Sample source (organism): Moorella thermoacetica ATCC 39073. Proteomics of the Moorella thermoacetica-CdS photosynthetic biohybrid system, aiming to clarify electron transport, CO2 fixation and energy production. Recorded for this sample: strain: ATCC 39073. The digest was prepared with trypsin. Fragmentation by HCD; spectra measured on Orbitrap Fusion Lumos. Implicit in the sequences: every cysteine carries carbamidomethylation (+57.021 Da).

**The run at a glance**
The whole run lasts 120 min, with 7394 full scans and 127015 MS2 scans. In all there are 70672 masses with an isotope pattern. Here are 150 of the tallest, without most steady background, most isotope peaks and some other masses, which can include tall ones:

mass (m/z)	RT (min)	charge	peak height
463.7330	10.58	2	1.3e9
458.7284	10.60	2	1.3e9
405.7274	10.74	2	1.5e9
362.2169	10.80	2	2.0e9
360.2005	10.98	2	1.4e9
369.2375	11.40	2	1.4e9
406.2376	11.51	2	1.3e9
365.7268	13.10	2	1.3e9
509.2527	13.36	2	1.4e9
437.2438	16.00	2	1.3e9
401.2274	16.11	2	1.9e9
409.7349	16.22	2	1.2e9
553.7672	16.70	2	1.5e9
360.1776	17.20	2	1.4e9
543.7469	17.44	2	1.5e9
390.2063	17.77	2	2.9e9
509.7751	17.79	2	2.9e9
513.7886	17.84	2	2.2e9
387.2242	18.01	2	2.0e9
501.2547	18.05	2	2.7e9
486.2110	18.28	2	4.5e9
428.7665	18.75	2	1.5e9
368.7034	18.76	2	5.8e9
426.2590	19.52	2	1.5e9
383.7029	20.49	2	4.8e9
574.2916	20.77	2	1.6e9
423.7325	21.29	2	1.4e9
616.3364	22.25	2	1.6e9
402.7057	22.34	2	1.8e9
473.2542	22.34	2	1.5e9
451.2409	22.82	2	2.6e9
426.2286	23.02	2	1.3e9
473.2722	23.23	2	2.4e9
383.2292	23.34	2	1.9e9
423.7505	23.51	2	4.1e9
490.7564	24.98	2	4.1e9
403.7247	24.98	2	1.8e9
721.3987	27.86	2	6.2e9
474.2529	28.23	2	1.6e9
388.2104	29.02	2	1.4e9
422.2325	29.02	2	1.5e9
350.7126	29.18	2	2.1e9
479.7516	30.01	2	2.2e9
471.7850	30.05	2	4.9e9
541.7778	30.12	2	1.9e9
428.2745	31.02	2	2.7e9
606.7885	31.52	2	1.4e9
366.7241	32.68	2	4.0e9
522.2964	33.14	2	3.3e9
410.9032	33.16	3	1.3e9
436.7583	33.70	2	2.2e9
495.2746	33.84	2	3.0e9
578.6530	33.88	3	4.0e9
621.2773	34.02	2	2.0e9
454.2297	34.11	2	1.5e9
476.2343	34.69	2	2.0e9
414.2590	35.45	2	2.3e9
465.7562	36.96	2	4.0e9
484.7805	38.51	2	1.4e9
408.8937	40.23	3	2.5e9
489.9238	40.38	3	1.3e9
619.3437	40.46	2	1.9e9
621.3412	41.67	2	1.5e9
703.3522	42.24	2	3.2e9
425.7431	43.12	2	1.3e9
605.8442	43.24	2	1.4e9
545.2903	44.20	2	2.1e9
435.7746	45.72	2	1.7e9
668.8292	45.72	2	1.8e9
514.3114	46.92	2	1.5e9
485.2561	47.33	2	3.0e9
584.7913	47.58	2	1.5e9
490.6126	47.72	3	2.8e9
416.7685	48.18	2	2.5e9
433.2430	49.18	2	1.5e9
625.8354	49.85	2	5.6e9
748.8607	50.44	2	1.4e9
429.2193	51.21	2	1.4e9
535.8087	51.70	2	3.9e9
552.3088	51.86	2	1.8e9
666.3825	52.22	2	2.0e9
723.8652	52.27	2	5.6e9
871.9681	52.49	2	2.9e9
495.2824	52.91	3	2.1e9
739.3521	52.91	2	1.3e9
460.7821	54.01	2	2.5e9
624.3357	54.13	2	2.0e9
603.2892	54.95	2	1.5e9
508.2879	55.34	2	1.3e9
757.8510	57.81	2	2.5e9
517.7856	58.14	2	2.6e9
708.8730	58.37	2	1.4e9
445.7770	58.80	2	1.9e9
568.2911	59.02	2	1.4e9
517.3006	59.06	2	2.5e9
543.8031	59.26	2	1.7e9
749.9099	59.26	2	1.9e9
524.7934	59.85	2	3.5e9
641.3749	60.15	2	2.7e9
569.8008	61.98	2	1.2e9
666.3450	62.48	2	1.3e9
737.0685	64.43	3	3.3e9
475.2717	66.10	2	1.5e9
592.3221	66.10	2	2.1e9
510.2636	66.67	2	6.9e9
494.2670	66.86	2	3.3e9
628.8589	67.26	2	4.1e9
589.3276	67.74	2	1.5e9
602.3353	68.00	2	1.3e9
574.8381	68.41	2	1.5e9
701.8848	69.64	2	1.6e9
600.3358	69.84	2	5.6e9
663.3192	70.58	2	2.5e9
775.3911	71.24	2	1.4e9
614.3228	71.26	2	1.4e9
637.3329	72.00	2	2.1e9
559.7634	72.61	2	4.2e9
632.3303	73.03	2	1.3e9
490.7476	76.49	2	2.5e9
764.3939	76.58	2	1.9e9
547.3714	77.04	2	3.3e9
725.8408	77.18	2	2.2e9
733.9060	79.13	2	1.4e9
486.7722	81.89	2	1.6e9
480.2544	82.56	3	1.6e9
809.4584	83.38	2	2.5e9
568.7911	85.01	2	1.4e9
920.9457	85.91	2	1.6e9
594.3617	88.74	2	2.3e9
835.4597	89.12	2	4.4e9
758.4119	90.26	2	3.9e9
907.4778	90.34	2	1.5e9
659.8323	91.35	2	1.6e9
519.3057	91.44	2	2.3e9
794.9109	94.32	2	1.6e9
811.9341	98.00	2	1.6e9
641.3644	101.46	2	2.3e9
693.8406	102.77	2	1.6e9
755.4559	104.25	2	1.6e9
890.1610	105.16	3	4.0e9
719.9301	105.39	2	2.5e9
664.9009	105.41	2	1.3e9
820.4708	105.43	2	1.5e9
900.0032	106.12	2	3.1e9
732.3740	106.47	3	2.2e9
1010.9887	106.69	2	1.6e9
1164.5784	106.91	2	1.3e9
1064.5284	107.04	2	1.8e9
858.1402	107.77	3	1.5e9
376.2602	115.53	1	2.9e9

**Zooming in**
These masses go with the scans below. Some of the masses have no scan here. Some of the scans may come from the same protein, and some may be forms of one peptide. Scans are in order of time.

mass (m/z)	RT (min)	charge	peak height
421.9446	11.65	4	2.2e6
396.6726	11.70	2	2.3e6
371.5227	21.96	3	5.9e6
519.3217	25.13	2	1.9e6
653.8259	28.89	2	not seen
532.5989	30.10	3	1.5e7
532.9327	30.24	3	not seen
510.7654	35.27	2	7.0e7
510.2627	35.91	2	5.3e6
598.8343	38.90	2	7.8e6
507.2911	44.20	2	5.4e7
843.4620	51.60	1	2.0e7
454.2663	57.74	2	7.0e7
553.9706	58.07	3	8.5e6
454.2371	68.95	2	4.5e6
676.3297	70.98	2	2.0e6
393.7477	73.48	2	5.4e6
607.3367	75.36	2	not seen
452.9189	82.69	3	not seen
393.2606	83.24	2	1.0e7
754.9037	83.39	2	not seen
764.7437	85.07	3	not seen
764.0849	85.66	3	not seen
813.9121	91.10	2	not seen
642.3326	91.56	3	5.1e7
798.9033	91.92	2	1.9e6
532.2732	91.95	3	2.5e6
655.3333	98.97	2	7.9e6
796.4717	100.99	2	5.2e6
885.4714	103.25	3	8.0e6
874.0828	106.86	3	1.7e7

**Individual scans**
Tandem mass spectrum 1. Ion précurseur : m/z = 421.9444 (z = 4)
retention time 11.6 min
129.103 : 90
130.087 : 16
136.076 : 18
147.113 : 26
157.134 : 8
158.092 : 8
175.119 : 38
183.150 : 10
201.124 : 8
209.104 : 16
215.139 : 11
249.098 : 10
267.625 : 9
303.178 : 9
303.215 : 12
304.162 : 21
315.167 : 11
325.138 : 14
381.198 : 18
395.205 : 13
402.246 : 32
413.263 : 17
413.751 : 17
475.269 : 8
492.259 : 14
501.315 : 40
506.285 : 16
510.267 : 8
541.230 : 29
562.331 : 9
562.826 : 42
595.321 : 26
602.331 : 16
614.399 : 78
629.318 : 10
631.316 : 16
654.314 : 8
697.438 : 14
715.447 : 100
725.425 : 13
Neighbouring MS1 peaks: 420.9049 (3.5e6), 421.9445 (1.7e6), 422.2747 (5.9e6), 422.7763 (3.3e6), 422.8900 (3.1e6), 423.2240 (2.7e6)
Matched peaks:
  136.076 immonium Y
  158.092 y1-NH3
  175.119 y1
  201.124 a2
  304.162 y2
Suggested sequence: VEHYLEHDKDDER
Probability: 35%
Close rivals: something else (confidence 65%)
Protein: DUF4020 domain-containing protein (Moth_0643, Q2RKR8), if the peptide is right
Probable co-eluting peptide: KTLVVAGR (2+, m/z 422.27): y3 303.178, y4 402.246, y5 501.315, y6 614.399, y7 715.447

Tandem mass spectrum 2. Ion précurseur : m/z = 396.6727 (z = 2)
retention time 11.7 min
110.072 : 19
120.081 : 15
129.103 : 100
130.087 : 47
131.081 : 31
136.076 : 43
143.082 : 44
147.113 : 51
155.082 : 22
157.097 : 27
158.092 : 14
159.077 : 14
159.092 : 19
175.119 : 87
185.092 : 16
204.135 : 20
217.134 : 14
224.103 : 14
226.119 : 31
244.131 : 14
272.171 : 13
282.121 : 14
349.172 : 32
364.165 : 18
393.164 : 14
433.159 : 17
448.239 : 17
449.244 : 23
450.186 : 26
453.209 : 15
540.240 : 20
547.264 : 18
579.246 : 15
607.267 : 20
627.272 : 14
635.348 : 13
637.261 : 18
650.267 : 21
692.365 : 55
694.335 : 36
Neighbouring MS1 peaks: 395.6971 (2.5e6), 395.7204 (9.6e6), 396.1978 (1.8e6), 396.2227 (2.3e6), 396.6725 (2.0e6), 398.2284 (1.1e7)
Matched peaks: none made
Suggested sequence: no peptide assigned

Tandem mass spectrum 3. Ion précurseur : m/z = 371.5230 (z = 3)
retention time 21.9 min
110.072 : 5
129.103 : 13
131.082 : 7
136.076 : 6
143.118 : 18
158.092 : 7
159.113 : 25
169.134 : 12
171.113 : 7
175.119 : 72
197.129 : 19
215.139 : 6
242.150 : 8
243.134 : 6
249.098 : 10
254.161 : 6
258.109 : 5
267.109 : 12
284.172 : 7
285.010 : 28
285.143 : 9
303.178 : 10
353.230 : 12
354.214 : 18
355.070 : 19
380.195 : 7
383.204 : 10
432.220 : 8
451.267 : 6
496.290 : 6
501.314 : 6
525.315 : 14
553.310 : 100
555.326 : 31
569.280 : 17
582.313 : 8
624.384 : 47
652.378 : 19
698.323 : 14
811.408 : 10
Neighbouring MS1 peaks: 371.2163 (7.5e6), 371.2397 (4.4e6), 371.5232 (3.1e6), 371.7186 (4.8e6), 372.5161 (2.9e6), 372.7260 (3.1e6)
Matched peaks:
  110.072 immonium H
  158.092 y1-NH3
  175.119 y1
  285.143 y4^2
  303.178 y2
  380.195 LEH internal
  432.220 y3
  569.280 y4
  698.323 y5
  811.408 y6
Suggested sequence: MGLLEHEQR
Probability: 99%
Protein: DUF4020 domain-containing protein (Moth_0643, Q2RKR8)
Probable co-eluting peptide: RPELGVA (2+, m/z 371.22): b2 254.161, b3 383.204, b4 496.290, b5 553.310, b6 652.378

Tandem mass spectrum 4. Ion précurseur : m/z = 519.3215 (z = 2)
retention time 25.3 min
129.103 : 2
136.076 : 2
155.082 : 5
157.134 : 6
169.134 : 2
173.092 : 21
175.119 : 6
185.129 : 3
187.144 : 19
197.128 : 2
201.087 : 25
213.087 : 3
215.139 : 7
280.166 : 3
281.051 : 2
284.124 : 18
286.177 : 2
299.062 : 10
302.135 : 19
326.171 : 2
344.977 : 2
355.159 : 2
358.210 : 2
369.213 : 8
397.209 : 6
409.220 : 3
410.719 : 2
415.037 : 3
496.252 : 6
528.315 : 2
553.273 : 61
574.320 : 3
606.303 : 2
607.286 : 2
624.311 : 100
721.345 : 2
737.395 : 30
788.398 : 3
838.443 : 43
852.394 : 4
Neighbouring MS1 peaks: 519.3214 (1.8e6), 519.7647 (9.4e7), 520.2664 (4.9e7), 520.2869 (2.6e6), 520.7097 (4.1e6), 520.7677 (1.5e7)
Matched peaks: none made
Suggested sequence: not identified
Some peaks fit a peptide that may have been co-isolated: AETLAGSYAR (2+, m/z 519.76): y1 175.119, b2 201.087, b3 302.135, y3 409.220, y4 496.252, y5 553.273, y6 624.311, y7 737.395, y8 838.443

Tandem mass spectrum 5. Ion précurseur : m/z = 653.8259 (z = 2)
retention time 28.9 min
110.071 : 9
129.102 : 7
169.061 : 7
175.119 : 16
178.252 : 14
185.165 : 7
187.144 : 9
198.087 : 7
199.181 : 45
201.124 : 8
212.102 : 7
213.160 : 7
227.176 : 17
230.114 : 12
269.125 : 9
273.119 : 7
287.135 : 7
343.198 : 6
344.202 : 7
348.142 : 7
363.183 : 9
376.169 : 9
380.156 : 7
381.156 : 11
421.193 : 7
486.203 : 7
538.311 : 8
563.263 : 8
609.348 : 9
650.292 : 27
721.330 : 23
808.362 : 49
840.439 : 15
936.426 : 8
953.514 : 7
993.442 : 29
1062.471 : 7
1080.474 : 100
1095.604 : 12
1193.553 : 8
Matched peaks:
  175.119 y1
  199.181 a2
  201.124 LS internal
  212.102 ASA-H2O internal
  227.176 b2
  230.114 ASA internal
  269.125 QSA-H2O internal
  273.119 SGQ internal
  287.135 QSA internal
  363.183 y3
  563.263 y5
  650.292 y6
  721.330 y7
  808.362 y8
  936.426 y9
  993.442 y10
  1062.471 y11-H2O
  1080.474 y11
  1193.553 y12
Suggested sequence: ILSGQSASAEMGR
Probability: 99%
Protein: DUF4020 domain-containing protein (Moth_0643, Q2RKR8)

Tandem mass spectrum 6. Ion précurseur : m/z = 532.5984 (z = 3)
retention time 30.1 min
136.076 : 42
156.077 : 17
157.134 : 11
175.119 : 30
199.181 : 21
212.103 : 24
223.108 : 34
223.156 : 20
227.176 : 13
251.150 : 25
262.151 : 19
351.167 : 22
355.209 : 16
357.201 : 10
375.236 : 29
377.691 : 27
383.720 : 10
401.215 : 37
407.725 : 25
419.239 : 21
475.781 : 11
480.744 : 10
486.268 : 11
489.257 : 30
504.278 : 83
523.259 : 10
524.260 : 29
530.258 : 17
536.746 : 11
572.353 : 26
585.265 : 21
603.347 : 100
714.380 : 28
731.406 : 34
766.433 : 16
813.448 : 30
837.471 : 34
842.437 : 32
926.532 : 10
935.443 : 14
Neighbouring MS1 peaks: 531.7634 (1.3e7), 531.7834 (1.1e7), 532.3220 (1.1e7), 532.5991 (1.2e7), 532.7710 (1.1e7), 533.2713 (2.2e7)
Matched peaks:
  136.076 immonium Y
  157.134 a2
  175.119 y1
  536.746 y8^2
  585.265 y9^2
Suggested sequence: IAIEPHEQDQYPR
Probability: 90%
Protein: DUF4020 domain-containing protein (Moth_0643, Q2RKR8)

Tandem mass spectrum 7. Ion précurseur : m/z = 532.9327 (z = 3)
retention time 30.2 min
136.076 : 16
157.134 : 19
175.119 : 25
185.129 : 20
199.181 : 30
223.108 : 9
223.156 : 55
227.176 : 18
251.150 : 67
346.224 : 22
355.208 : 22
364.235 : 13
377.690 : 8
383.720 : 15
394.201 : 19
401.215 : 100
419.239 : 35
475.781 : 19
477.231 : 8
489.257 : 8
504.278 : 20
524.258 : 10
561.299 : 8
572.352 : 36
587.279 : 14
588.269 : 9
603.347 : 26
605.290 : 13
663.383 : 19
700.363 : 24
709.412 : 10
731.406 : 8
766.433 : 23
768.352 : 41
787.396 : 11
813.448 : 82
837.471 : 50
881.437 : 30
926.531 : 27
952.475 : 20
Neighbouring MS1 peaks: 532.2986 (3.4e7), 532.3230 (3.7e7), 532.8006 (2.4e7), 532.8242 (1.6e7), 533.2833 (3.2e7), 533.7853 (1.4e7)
Matched peaks: none made
Suggested sequence: unidentified

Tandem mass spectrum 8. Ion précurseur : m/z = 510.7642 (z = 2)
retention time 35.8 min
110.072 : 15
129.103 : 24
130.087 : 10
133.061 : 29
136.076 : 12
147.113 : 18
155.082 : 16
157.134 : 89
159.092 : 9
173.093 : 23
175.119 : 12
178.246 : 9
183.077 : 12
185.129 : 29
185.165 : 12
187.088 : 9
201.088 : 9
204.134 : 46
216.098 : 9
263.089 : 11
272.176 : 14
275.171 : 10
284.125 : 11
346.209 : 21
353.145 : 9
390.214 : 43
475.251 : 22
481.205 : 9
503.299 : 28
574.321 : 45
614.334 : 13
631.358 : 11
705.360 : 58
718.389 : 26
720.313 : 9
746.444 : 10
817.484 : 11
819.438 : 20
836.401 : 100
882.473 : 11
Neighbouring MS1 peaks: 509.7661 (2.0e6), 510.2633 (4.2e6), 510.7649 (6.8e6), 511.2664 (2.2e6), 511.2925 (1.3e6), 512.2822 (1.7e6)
Matched peaks:
  129.103 y1-H2O
  130.087 y1-NH3
  147.113 y1
  159.092 immonium W
  173.093 a2
  183.077 b2-H2O
  201.088 b2
  204.134 y2
  284.125 b3-H2O
  390.214 y3
  503.299 y4
  614.334 y5-NH3
  631.358 y5
  718.389 y6
  819.438 y7
Suggested sequence: EATSQLWGK at M+1
Probability: 99%
Protein: DUF4020 domain-containing protein (Moth_0643, Q2RKR8)

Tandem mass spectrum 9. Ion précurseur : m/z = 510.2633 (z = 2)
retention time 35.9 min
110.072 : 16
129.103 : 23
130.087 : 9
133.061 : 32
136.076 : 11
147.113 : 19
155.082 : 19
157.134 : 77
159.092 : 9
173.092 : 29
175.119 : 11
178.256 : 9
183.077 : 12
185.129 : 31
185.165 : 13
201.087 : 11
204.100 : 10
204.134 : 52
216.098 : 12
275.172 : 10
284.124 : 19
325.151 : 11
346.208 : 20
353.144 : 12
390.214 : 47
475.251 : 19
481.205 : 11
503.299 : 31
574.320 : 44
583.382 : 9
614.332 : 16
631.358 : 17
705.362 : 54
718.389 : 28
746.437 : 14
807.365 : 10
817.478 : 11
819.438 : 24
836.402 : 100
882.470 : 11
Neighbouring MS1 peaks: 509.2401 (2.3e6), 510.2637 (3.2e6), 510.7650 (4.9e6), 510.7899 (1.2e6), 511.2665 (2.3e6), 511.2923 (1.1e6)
Matched peaks:
  129.103 y1-H2O
  130.087 y1-NH3
  147.113 y1
  159.092 immonium W
  173.092 a2
  183.077 b2-H2O
  201.087 b2
  204.134 y2
  284.124 b3-H2O
  390.214 y3
  503.299 y4
  614.332 y5-NH3
  631.358 y5
  718.389 y6
  819.438 y7
Suggested sequence: EATSQLWGK
Probability: 99%
Protein: DUF4020 domain-containing protein (Moth_0643, Q2RKR8)

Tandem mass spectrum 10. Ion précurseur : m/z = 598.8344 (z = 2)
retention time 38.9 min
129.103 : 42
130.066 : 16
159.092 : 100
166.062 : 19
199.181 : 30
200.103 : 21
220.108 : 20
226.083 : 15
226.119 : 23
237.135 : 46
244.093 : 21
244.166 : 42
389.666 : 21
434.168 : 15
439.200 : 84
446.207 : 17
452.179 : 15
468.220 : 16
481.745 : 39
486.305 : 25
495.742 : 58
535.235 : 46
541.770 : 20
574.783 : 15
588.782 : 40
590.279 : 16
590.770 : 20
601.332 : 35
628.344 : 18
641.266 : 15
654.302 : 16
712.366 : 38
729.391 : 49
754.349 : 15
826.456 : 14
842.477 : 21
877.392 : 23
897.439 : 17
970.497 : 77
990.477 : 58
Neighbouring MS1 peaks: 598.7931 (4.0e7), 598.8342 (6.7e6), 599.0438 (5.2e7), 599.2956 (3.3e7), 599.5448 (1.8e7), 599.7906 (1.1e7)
Matched peaks:
  199.181 a2
  628.344 y5
  712.366 y6-NH3
  729.391 y6
  826.456 y7
  970.497 y9
Suggested sequence: IISGPTPNLER
Probability: 70%
Close rivals: something else (confidence 30%)
Protein: DUF4020 domain-containing protein (Moth_0643, Q2RKR8), if the peptide is right
Probable co-eluting peptide: VHSTHSNNLWMNELQDNKPK (4+, m/z 598.79): b2 237.135, y2 244.166, y4 486.305, y5 601.332, y7 842.477, b8 877.392, b9 990.477

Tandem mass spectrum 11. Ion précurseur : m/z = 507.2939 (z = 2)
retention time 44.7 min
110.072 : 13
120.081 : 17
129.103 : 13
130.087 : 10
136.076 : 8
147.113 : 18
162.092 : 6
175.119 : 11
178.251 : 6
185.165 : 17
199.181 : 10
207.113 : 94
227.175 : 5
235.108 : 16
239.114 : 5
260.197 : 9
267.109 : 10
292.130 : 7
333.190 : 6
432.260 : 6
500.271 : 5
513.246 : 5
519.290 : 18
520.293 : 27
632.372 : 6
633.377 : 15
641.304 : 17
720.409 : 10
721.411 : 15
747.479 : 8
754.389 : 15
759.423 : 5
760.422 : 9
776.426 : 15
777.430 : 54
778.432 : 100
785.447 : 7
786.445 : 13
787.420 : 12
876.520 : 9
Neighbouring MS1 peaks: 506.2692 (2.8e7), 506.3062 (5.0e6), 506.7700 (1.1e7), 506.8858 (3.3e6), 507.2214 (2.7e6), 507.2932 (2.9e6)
Matched peaks:
  110.072 immonium H
  120.081 immonium F
  129.103 y1-H2O
  130.087 y1-NH3
  147.113 y1
  239.114 a2
  260.197 y2
  267.109 b2
  513.246 b4
  641.304 b5
  747.479 y6
  754.389 b6
  876.520 y7
Suggested sequence: HEVFQLLK
Probability: 99%
Protein: DUF4020 domain-containing protein (Moth_0643, Q2RKR8)
Probable co-eluting peptide: SFGSLSVTGR (2+, m/z 505.77): y1 175.119, b2 235.108, b3 292.130, y3 333.190, y4 432.260, y5 519.290, y6 632.372, y8 776.426

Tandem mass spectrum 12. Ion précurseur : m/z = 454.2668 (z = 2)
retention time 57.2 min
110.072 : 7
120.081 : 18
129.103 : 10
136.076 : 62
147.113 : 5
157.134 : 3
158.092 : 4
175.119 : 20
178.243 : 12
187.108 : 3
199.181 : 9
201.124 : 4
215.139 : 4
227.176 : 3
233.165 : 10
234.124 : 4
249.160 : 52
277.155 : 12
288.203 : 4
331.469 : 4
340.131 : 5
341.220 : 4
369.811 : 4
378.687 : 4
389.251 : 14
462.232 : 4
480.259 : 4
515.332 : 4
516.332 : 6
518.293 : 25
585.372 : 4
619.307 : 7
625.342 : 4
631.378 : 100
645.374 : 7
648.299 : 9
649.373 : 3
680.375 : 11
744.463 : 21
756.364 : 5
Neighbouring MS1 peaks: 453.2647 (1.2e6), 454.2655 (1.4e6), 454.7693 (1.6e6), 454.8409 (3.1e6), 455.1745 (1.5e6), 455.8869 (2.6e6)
Matched peaks:
  136.076 immonium Y
  158.092 y1-NH3
  175.119 y1
  199.181 LL-CO internal
  215.139 TL internal
  227.176 LL internal
  249.160 a2
  277.155 b2
  288.203 y2
  389.251 y3
  518.293 y4
  631.378 y5
  744.463 y6
Suggested sequence: YLLETLR
Probability: 50%
Close rivals: YILETLR (confidence 50%)
Protein: DUF4020 domain-containing protein (Moth_0643, Q2RKR8)

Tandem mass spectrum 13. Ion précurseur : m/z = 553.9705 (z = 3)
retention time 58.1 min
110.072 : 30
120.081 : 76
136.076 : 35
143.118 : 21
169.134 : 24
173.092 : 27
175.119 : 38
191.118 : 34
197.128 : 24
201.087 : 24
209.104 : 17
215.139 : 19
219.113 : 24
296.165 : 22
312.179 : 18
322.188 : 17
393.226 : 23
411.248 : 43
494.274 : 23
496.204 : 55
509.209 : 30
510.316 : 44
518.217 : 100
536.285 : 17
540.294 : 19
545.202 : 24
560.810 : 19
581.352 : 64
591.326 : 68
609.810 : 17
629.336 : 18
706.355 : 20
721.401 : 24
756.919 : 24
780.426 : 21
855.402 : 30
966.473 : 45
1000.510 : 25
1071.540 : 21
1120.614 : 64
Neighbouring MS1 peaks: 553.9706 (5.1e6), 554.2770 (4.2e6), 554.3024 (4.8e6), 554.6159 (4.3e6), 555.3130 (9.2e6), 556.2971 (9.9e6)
Matched peaks:
  110.072 immonium H
  120.081 immonium F
  173.092 EA-CO internal
  175.119 y1
  191.118 a2
  201.087 EA internal
  209.104 AH internal
  219.113 b2
  312.179 y2
  322.188 LAH internal
  393.226 ALAH internal
  411.248 y3
  510.316 y4
  540.294 b5
  560.810 y10^2
  581.352 y5
  629.336 y11^2
  721.401 y13^2
  756.919 y14^2
  966.473 b9
  1120.614 y10
Suggested sequence: FALAHPEEALAVVHR
Probability: 99%
Protein: DUF4020 domain-containing protein (Moth_0643, Q2RKR8)

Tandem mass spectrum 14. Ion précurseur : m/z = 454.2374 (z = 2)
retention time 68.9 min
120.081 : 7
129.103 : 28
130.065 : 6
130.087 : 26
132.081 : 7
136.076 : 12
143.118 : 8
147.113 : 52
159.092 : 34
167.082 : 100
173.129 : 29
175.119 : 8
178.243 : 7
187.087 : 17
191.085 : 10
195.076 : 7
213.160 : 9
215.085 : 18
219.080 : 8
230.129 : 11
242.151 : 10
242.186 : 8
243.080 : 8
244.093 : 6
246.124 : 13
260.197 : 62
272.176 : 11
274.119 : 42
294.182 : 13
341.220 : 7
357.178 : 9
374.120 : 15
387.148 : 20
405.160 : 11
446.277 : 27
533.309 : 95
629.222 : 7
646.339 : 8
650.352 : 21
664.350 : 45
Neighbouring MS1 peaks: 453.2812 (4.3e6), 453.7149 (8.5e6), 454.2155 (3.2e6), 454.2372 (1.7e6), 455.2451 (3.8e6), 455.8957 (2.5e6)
Matched peaks:
  120.081 immonium F
  129.103 y1-H2O
  130.087 y1-NH3
  147.113 y1
  159.092 immonium W
  230.129 a2
  294.182 y2
  650.352 y5
Suggested sequence: AWNELFK
Probability: 95%
Protein: DUF4020 domain-containing protein (Moth_0643, Q2RKR8)

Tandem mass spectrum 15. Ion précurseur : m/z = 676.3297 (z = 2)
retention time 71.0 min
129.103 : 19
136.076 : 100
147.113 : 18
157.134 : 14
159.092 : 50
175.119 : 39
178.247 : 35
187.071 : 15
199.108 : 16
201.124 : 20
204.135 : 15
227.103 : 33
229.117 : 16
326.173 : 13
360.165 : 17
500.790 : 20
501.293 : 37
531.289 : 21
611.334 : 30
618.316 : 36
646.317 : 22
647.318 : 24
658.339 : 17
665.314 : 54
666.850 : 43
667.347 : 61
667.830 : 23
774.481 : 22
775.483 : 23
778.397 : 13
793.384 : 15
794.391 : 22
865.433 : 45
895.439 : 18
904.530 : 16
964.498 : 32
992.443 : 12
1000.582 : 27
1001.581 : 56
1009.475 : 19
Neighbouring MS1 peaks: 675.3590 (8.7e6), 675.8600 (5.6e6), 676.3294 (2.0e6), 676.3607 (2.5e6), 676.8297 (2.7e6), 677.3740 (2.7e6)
Matched peaks:
  129.103 y1-H2O
  136.076 immonium Y
  147.113 y1
  159.092 immonium W
  665.314 y5
  778.397 y6
  865.433 y7
  895.439 b9-H2O
  964.498 y8
Suggested sequence: GSGWVSLPEEYK
Probability: 90%
Protein: DUF4020 domain-containing protein (Moth_0643, Q2RKR8)

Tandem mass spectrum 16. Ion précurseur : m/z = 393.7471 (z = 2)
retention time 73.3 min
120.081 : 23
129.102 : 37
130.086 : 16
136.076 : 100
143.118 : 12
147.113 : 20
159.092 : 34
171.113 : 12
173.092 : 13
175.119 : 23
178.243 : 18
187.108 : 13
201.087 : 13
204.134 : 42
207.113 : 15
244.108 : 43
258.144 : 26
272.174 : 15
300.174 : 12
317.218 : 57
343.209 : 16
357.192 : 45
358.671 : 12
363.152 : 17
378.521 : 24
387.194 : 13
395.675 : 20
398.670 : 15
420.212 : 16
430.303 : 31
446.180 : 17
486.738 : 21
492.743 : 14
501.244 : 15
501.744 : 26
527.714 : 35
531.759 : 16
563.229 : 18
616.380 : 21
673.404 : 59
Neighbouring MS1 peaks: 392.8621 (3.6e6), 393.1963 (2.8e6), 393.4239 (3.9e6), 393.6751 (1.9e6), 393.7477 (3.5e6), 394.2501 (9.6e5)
Matched peaks:
  129.102 y1-H2O
  130.086 y1-NH3
  143.118 a2
  147.113 y1
  159.092 immonium W
  171.113 b2
  187.108 y2-NH3
  204.134 y2
  317.218 y3
  357.192 b3
  430.303 y4
  616.380 y5
  673.404 y6
Suggested sequence: LGWLLGK
Probability: 99%
Protein: DUF4020 domain-containing protein (Moth_0643, Q2RKR8)

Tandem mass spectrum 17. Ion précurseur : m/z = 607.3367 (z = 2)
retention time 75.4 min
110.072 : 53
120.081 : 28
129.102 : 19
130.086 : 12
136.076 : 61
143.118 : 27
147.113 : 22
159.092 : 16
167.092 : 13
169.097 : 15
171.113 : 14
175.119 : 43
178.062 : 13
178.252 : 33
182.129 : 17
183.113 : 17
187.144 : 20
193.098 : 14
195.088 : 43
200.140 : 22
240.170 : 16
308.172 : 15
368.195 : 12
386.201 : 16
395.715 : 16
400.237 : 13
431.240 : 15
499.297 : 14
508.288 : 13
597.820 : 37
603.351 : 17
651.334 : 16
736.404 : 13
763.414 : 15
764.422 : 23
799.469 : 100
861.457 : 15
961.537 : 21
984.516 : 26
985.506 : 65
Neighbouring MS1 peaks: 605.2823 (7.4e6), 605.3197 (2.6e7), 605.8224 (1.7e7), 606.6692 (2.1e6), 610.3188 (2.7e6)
Matched peaks:
  175.119 y1
  386.201 y3-NH3
  400.237 y7^2
  597.820 parent-H2O^2
  603.351 y5
  799.469 y7
Suggested sequence: GEGGLPVSLLDR at M+1
Probability: 45%
Close rivals: something else (confidence 55%)
Protein: DUF4020 domain-containing protein (Moth_0643, Q2RKR8), if the peptide is right

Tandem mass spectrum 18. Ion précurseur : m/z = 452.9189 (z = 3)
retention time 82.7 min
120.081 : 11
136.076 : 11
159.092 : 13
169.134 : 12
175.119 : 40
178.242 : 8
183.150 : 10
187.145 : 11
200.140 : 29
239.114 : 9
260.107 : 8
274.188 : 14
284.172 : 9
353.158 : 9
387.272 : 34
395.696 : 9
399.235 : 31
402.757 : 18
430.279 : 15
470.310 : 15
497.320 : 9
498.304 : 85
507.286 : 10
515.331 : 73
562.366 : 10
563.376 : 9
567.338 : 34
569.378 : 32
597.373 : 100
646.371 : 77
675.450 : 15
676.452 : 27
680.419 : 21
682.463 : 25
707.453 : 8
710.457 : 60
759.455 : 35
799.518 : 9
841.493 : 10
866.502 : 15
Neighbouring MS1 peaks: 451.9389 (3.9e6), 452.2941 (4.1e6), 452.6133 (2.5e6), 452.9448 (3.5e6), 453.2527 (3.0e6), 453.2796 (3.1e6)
Matched peaks:
  120.081 immonium F
  159.092 immonium W
  175.119 y1
  187.145 a2
  284.172 y5^2
  430.279 y4
  507.286 y8^2
  567.338 y5
  680.419 y6
  866.502 y7
Suggested sequence: LTEFWLHALAR
Probability: 99%
Protein: DUF4020 domain-containing protein (Moth_0643, Q2RKR8)
Probable co-eluting peptide: RLEVVLMQLVR (3+, m/z 452.61): y2 274.188, y3 387.272, b3 399.235, b4 498.304, y4 515.331, b5 597.373, y5 646.371, b6 710.457, y6 759.455, b7 841.493

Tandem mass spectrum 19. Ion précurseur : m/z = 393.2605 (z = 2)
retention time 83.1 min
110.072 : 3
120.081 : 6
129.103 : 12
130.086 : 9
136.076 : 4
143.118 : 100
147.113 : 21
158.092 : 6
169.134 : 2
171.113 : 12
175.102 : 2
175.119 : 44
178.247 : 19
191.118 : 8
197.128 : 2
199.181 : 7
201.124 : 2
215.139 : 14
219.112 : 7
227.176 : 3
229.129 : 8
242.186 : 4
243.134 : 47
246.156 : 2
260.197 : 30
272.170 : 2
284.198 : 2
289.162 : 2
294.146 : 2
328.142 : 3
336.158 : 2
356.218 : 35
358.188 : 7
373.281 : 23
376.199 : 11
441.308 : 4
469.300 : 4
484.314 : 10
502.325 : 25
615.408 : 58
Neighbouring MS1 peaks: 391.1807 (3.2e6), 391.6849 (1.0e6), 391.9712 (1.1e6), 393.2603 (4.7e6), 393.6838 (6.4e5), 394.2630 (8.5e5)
Matched peaks:
  129.103 y1-H2O
  130.086 y1-NH3
  143.118 a2
  147.113 y1
  171.113 b2
  199.181 LL-CO internal
  215.139 LE-CO internal
  227.176 LL internal
  242.186 y2-H2O
  243.134 LE internal
  260.197 y2
  284.198 b3
  356.218 LLE internal
  373.281 y3
  469.300 LLEL internal
  484.314 y4-H2O
  502.325 y4
  615.408 y5
Suggested sequence: GLLELLK
Probability: 99%
Protein: DUF4020 domain-containing protein (Moth_0643, Q2RKR8)

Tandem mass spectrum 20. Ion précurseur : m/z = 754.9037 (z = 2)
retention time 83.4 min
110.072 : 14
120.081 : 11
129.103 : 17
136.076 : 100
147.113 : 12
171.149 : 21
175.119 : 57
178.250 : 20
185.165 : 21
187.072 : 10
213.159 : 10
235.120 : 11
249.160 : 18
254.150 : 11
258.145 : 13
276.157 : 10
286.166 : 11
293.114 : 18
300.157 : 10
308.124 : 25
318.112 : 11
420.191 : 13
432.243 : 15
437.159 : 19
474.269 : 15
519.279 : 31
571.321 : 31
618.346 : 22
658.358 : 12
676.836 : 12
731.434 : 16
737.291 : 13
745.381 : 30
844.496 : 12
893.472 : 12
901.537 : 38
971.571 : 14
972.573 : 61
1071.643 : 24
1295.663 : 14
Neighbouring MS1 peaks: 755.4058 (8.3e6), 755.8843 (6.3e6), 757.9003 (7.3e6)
Matched peaks:
  129.103 y1-H2O
  136.076 immonium Y
  147.113 y1
  185.165 LV-CO internal
  213.159 LV internal
  258.145 y2-H2O
  276.157 y2
  293.114 YE internal
  300.157 EVA internal
  308.124 b3
  432.243 y4
  519.279 y5
  618.346 y6
  731.434 y7
  901.537 y9
  972.573 y10
  1071.643 y11
Suggested sequence: SGYEVAGLLVSGVEK at M+1
Probability: 99%
Protein: DUF4020 domain-containing protein (Moth_0643, Q2RKR8)

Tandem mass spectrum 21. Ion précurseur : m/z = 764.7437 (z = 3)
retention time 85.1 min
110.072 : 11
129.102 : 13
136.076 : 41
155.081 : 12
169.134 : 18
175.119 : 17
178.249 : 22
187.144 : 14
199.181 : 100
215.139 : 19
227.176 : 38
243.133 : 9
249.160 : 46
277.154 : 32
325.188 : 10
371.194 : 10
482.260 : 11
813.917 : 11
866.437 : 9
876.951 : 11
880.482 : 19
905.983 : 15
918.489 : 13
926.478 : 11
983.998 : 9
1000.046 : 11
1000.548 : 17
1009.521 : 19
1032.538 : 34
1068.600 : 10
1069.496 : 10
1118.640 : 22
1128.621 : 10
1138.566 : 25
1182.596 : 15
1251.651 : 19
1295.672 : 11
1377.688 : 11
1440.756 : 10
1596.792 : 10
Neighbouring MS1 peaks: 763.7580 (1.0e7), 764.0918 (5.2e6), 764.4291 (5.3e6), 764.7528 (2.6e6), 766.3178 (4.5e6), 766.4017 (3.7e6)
Matched peaks:
  110.072 immonium H
  175.119 y1
  199.181 a2
  227.176 b2
  918.489 y8
  1032.538 y19^2
  1128.621 y10
  1440.756 y13
Suggested sequence: IISVGWHGPQSPLTTDELLAR at M+2
Probability: 60%
Close rivals: something else (confidence 40%)
Protein: DUF4020 domain-containing protein (Moth_0643, Q2RKR8), if the peptide is right

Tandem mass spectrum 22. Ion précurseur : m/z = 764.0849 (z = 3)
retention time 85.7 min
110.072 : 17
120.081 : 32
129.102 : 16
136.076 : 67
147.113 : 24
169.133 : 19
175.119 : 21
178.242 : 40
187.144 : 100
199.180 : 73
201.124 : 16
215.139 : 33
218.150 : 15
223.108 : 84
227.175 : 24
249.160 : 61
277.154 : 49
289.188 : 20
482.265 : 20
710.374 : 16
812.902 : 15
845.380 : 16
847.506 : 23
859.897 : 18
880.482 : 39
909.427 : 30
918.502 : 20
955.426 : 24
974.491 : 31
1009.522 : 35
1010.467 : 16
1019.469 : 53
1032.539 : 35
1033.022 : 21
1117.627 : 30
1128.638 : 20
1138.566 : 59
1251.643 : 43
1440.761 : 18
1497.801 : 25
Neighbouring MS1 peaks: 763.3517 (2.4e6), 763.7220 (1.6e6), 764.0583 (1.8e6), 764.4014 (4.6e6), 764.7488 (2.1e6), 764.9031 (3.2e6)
Matched peaks:
  110.072 immonium H
  175.119 y1
  199.180 a2
  227.175 b2
  918.502 y8
  1032.539 y19^2
  1128.638 y10
  1440.761 y13
  1497.801 y14
Suggested sequence: IISVGWHGPQSPLTTDELLAR
Probability: 90%
Protein: DUF4020 domain-containing protein (Moth_0643, Q2RKR8)
Probable co-eluting peptide: YLIEEGIEVTSFK (2+, m/z 764.40): y1 147.113, b2 277.154, y4 482.265, y6 710.374, y8 880.482, y9 1009.522, y10 1138.566

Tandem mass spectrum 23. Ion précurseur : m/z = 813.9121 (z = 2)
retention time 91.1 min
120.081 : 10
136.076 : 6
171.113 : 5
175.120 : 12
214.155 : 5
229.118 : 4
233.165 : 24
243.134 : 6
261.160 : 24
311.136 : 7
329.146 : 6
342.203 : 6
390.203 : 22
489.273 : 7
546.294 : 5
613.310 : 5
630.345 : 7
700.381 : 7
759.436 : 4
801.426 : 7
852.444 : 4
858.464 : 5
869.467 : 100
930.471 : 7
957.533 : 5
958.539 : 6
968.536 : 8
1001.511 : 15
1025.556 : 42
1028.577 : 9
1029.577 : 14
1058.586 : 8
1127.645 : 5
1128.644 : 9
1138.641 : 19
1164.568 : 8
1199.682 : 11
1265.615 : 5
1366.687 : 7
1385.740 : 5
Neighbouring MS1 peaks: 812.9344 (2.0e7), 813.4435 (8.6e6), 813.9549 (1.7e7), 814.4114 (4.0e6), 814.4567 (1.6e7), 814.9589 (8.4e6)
Matched peaks:
  120.081 immonium F
  136.076 immonium Y
  175.120 y1
  233.165 a2
  261.160 b2
  700.381 y5
  801.426 y6
  930.471 y7
  1001.511 y8
  1164.568 y9
  1265.615 y10
  1366.687 y11
Suggested sequence: IFTTYAETPEWLR
Probability: 99%
Protein: DUF4020 domain-containing protein (Moth_0643, Q2RKR8)
Probable co-eluting peptide: FLEVIGVPAAPQMVR (2+, m/z 813.96): b3 390.203, b4 489.273, y5 630.345, y8 869.467, y9 968.536, y10 1025.556, y11 1138.641

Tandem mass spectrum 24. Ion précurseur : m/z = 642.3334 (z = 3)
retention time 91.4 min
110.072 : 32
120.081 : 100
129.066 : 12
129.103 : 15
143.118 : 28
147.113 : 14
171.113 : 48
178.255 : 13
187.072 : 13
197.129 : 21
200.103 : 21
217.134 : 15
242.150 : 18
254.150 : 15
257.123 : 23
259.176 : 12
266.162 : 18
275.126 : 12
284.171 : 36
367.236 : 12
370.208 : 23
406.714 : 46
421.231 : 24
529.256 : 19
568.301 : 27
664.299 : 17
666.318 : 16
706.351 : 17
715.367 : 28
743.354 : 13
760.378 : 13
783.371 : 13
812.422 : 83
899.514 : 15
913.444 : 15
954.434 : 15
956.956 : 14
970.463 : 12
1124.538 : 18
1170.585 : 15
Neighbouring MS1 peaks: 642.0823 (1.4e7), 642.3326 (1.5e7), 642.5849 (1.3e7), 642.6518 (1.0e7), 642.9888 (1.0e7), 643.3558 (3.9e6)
Matched peaks: none made
Suggested sequence: no reliable match

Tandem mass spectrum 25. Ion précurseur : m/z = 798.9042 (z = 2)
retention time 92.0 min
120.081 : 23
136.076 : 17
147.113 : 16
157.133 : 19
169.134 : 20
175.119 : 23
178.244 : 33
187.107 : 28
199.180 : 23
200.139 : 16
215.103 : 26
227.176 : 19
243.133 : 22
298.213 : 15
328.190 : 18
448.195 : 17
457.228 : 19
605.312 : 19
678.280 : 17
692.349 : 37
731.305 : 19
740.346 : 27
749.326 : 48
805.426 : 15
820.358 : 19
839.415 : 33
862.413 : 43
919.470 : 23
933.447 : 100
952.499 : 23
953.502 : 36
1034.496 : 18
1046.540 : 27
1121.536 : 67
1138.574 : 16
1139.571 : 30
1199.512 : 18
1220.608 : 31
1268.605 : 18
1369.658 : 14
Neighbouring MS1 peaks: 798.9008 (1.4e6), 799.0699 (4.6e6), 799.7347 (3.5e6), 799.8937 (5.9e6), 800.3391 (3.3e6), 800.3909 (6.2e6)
Matched peaks:
  175.119 y1
  187.107 a2
  215.103 b2
  328.190 b3
  457.228 b4
  740.346 y6
  839.415 y7
  952.499 y8
  953.502 y8 13C
  1138.574 y9
  1139.571 y9 13C
Suggested sequence: DVLEWLVANNHER at M+2
Probability: 99%
Protein: DUF4020 domain-containing protein (Moth_0643, Q2RKR8)

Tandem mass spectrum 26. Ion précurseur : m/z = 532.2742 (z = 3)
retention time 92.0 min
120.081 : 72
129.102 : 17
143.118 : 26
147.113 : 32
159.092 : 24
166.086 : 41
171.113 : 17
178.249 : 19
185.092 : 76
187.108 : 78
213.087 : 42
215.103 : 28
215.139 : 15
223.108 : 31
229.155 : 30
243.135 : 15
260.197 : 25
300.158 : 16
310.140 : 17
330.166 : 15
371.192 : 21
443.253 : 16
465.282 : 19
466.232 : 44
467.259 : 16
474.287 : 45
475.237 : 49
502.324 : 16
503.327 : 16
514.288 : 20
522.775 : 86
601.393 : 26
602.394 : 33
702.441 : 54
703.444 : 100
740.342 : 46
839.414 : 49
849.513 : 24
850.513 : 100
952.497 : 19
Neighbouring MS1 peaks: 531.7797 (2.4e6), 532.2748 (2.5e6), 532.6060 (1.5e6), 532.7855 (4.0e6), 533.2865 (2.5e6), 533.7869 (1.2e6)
Matched peaks:
  159.092 immonium W
  187.108 a2
  215.103 b2
  740.342 y6
  839.414 y7
  952.497 y8
Suggested sequence: DVLEWLVANNHER
Probability: 90%
Protein: DUF4020 domain-containing protein (Moth_0643, Q2RKR8)

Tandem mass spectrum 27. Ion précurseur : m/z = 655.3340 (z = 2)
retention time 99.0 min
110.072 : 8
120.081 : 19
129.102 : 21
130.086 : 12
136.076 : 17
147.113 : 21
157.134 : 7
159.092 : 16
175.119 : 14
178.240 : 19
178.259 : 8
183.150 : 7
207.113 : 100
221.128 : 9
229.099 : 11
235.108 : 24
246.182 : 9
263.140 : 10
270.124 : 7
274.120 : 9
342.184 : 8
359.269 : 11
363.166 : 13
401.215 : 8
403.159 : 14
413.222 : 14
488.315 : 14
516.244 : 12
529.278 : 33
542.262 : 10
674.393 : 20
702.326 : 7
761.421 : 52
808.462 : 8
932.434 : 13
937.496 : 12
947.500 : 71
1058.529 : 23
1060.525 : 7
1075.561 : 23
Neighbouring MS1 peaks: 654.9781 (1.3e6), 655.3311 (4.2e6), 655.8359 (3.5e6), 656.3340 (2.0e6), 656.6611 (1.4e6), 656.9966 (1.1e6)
Matched peaks:
  120.081 immonium F
  129.102 y1-H2O
  130.086 y1-NH3
  147.113 y1
  159.092 immonium W
  207.113 a2
  235.108 b2
  246.182 y2
  274.120 WS internal
  359.269 y3
  363.166 b3
  403.159 SWE internal
  488.315 y4
  516.244 SWEL internal
  529.278 y8-H2O^2
  674.393 y5
  761.421 y6
  947.500 y7
  1058.529 y8-NH3
  1075.561 y8
Suggested sequence: SFQWSWELVK
Probability: 99%
Protein: DUF4020 domain-containing protein (Moth_0643, Q2RKR8)

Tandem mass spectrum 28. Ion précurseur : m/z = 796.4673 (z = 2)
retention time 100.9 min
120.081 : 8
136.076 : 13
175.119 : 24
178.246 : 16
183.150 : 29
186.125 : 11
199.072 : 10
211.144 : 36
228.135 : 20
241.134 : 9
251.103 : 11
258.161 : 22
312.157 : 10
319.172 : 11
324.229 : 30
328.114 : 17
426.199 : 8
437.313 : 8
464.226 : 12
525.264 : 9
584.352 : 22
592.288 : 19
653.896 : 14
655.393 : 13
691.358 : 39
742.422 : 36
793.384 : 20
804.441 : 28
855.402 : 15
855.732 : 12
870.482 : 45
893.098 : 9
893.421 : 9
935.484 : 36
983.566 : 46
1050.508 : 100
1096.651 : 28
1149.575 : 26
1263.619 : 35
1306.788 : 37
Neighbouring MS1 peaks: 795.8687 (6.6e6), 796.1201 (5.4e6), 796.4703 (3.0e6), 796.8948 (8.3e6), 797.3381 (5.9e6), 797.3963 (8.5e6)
Matched peaks:
  175.119 y1
  258.161 a2
  324.229 PLL internal
  437.313 PLLL internal
  584.352 y5
  653.896 y12^2
  655.393 y6
  742.422 y7
  870.482 y8
  983.566 y9
  1096.651 y10
  1306.788 y12
Suggested sequence: WVPLLLQSAPQLAR
Probability: 99%
Protein: DUF4020 domain-containing protein (Moth_0643, Q2RKR8)
Probable co-eluting peptide: ESINVDMIVQSAMR (2+, m/z 796.89): y5 592.288, y6 691.358, y7 804.441, y8 935.484, y9 1050.508, y10 1149.575, y11 1263.619

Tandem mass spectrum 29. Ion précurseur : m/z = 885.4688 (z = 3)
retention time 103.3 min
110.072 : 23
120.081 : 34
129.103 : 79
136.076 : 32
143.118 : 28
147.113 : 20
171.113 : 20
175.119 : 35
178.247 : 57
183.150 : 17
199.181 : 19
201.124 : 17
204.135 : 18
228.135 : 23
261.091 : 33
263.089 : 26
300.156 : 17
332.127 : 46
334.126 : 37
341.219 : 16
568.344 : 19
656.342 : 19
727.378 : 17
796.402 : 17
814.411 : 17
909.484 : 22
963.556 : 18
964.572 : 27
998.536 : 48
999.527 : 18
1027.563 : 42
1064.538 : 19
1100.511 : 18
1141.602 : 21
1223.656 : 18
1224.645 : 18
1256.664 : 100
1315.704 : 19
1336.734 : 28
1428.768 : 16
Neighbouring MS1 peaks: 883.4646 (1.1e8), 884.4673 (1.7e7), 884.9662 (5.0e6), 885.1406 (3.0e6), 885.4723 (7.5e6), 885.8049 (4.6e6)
Matched peaks:
  110.072 immonium H
  129.103 y1-H2O
  136.076 immonium Y
  147.113 y1
  204.135 y2
  656.342 b5
  727.378 b6
  796.402 b7-H2O
  814.411 b7
  909.484 b8-H2O
  998.536 b9
  1027.563 y9
  1141.602 y10
Suggested sequence: LYEHLASIAVQSSINPLQEGWLGK at M+1
Probability: 60%
Close rivals: LYEHLASIAVQ[+0.9840]SSINPLQEGWLGK (confidence 25%)
Protein: DUF4020 domain-containing protein (Moth_0643, Q2RKR8)

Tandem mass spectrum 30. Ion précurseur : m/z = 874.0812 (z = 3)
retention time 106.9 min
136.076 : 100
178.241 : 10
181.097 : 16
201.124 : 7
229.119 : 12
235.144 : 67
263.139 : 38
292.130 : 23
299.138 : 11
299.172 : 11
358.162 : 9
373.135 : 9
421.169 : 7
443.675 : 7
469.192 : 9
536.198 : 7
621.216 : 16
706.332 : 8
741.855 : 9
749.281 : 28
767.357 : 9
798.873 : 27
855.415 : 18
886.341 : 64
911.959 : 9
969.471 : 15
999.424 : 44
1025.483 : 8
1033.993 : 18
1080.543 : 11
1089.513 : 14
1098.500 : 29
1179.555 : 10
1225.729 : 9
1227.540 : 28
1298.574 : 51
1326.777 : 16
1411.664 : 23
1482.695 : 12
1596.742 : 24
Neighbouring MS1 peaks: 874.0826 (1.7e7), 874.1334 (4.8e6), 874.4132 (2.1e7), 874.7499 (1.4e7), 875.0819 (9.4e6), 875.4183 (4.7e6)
Matched peaks:
  136.076 immonium Y
  373.135 EQD internal
  706.332 y11^2
  741.855 y12^2
  1298.574 y10
  1411.664 y11
  1482.695 y12
Suggested sequence: WDPM[+15.9949]SFSRIAIEPHEQDQYPR at M+2
Probability: 25%
Close rivals: something else (confidence 75%)
Protein: DUF4020 domain-containing protein (Moth_0643, Q2RKR8), if the peptide is right

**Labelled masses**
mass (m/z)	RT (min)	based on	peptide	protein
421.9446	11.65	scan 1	VEHYLEHDKDDER (only a guess)	DUF4020 domain-containing protein (Q2RKR8), if the peptide is right
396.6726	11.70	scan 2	unassigned	-
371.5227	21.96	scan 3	MGLLEHEQR	DUF4020 domain-containing protein (Q2RKR8)
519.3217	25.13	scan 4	unassigned	-
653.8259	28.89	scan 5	ILSGQSASAEMGR	DUF4020 domain-containing protein (Q2RKR8)
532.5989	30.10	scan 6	IAIEPHEQDQYPR	DUF4020 domain-containing protein (Q2RKR8)
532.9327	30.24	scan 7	unassigned	-
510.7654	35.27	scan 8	EATSQLWGK at M+1	DUF4020 domain-containing protein (Q2RKR8)
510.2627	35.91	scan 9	EATSQLWGK	DUF4020 domain-containing protein (Q2RKR8)
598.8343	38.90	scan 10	IISGPTPNLER (uncertain)	DUF4020 domain-containing protein (Q2RKR8), if the peptide is right
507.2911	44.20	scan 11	HEVFQLLK	DUF4020 domain-containing protein (Q2RKR8)
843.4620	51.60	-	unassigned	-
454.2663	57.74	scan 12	YLLETLR (I or L uncertain)	DUF4020 domain-containing protein (Q2RKR8)
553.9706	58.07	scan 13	FALAHPEEALAVVHR	DUF4020 domain-containing protein (Q2RKR8)
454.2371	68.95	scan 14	AWNELFK	DUF4020 domain-containing protein (Q2RKR8)
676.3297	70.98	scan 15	GSGWVSLPEEYK	DUF4020 domain-containing protein (Q2RKR8)
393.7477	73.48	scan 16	LGWLLGK	DUF4020 domain-containing protein (Q2RKR8)
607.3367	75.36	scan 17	GEGGLPVSLLDR at M+1 (only a guess)	DUF4020 domain-containing protein (Q2RKR8), if the peptide is right
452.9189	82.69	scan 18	LTEFWLHALAR	DUF4020 domain-containing protein (Q2RKR8)
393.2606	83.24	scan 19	GLLELLK	DUF4020 domain-containing protein (Q2RKR8)
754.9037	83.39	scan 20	SGYEVAGLLVSGVEK at M+1	DUF4020 domain-containing protein (Q2RKR8)
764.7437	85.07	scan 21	IISVGWHGPQSPLTTDELLAR at M+2 (uncertain)	DUF4020 domain-containing protein (Q2RKR8), if the peptide is right
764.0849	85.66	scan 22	IISVGWHGPQSPLTTDELLAR	DUF4020 domain-containing protein (Q2RKR8)
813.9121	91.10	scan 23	IFTTYAETPEWLR	DUF4020 domain-containing protein (Q2RKR8)
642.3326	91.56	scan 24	unassigned	-
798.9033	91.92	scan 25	DVLEWLVANNHER at M+2	DUF4020 domain-containing protein (Q2RKR8)
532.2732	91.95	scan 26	DVLEWLVANNHER	DUF4020 domain-containing protein (Q2RKR8)
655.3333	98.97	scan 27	SFQWSWELVK	DUF4020 domain-containing protein (Q2RKR8)
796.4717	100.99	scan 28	WVPLLLQSAPQLAR	DUF4020 domain-containing protein (Q2RKR8)
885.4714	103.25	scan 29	LYEHLASIAVQSSINPLQEGWLGK at M+1 (uncertain)	DUF4020 domain-containing protein (Q2RKR8)
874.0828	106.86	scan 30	WDPM[+15.9949]SFSRIAIEPHEQDQYPR at M+2 (only a guess)	DUF4020 domain-containing protein (Q2RKR8), if the peptide is right

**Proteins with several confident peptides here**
- Scans 3, 5, 6, 8, 9, 11, 12, 13, 14, 15, 16, 18, 19, 20, 22, 23, 25, 26, 27, 28 and 29: 19 peptides of DUF4020 domain-containing protein (Moth_0643, Q2RKR8). These scans cover residues 271-279, 297-303, 310-322, 355-369, 401-414, 482-488, 531-543, 554-566, 602-608, 618-625, 704-724, 748-754, 760-769, 816-830, 877-887, 893-904, 910-922, 1000-1023 and 1050-1058 of its 1183 residues. Scans 1, 10, 17, 21 and 30 may belong here too.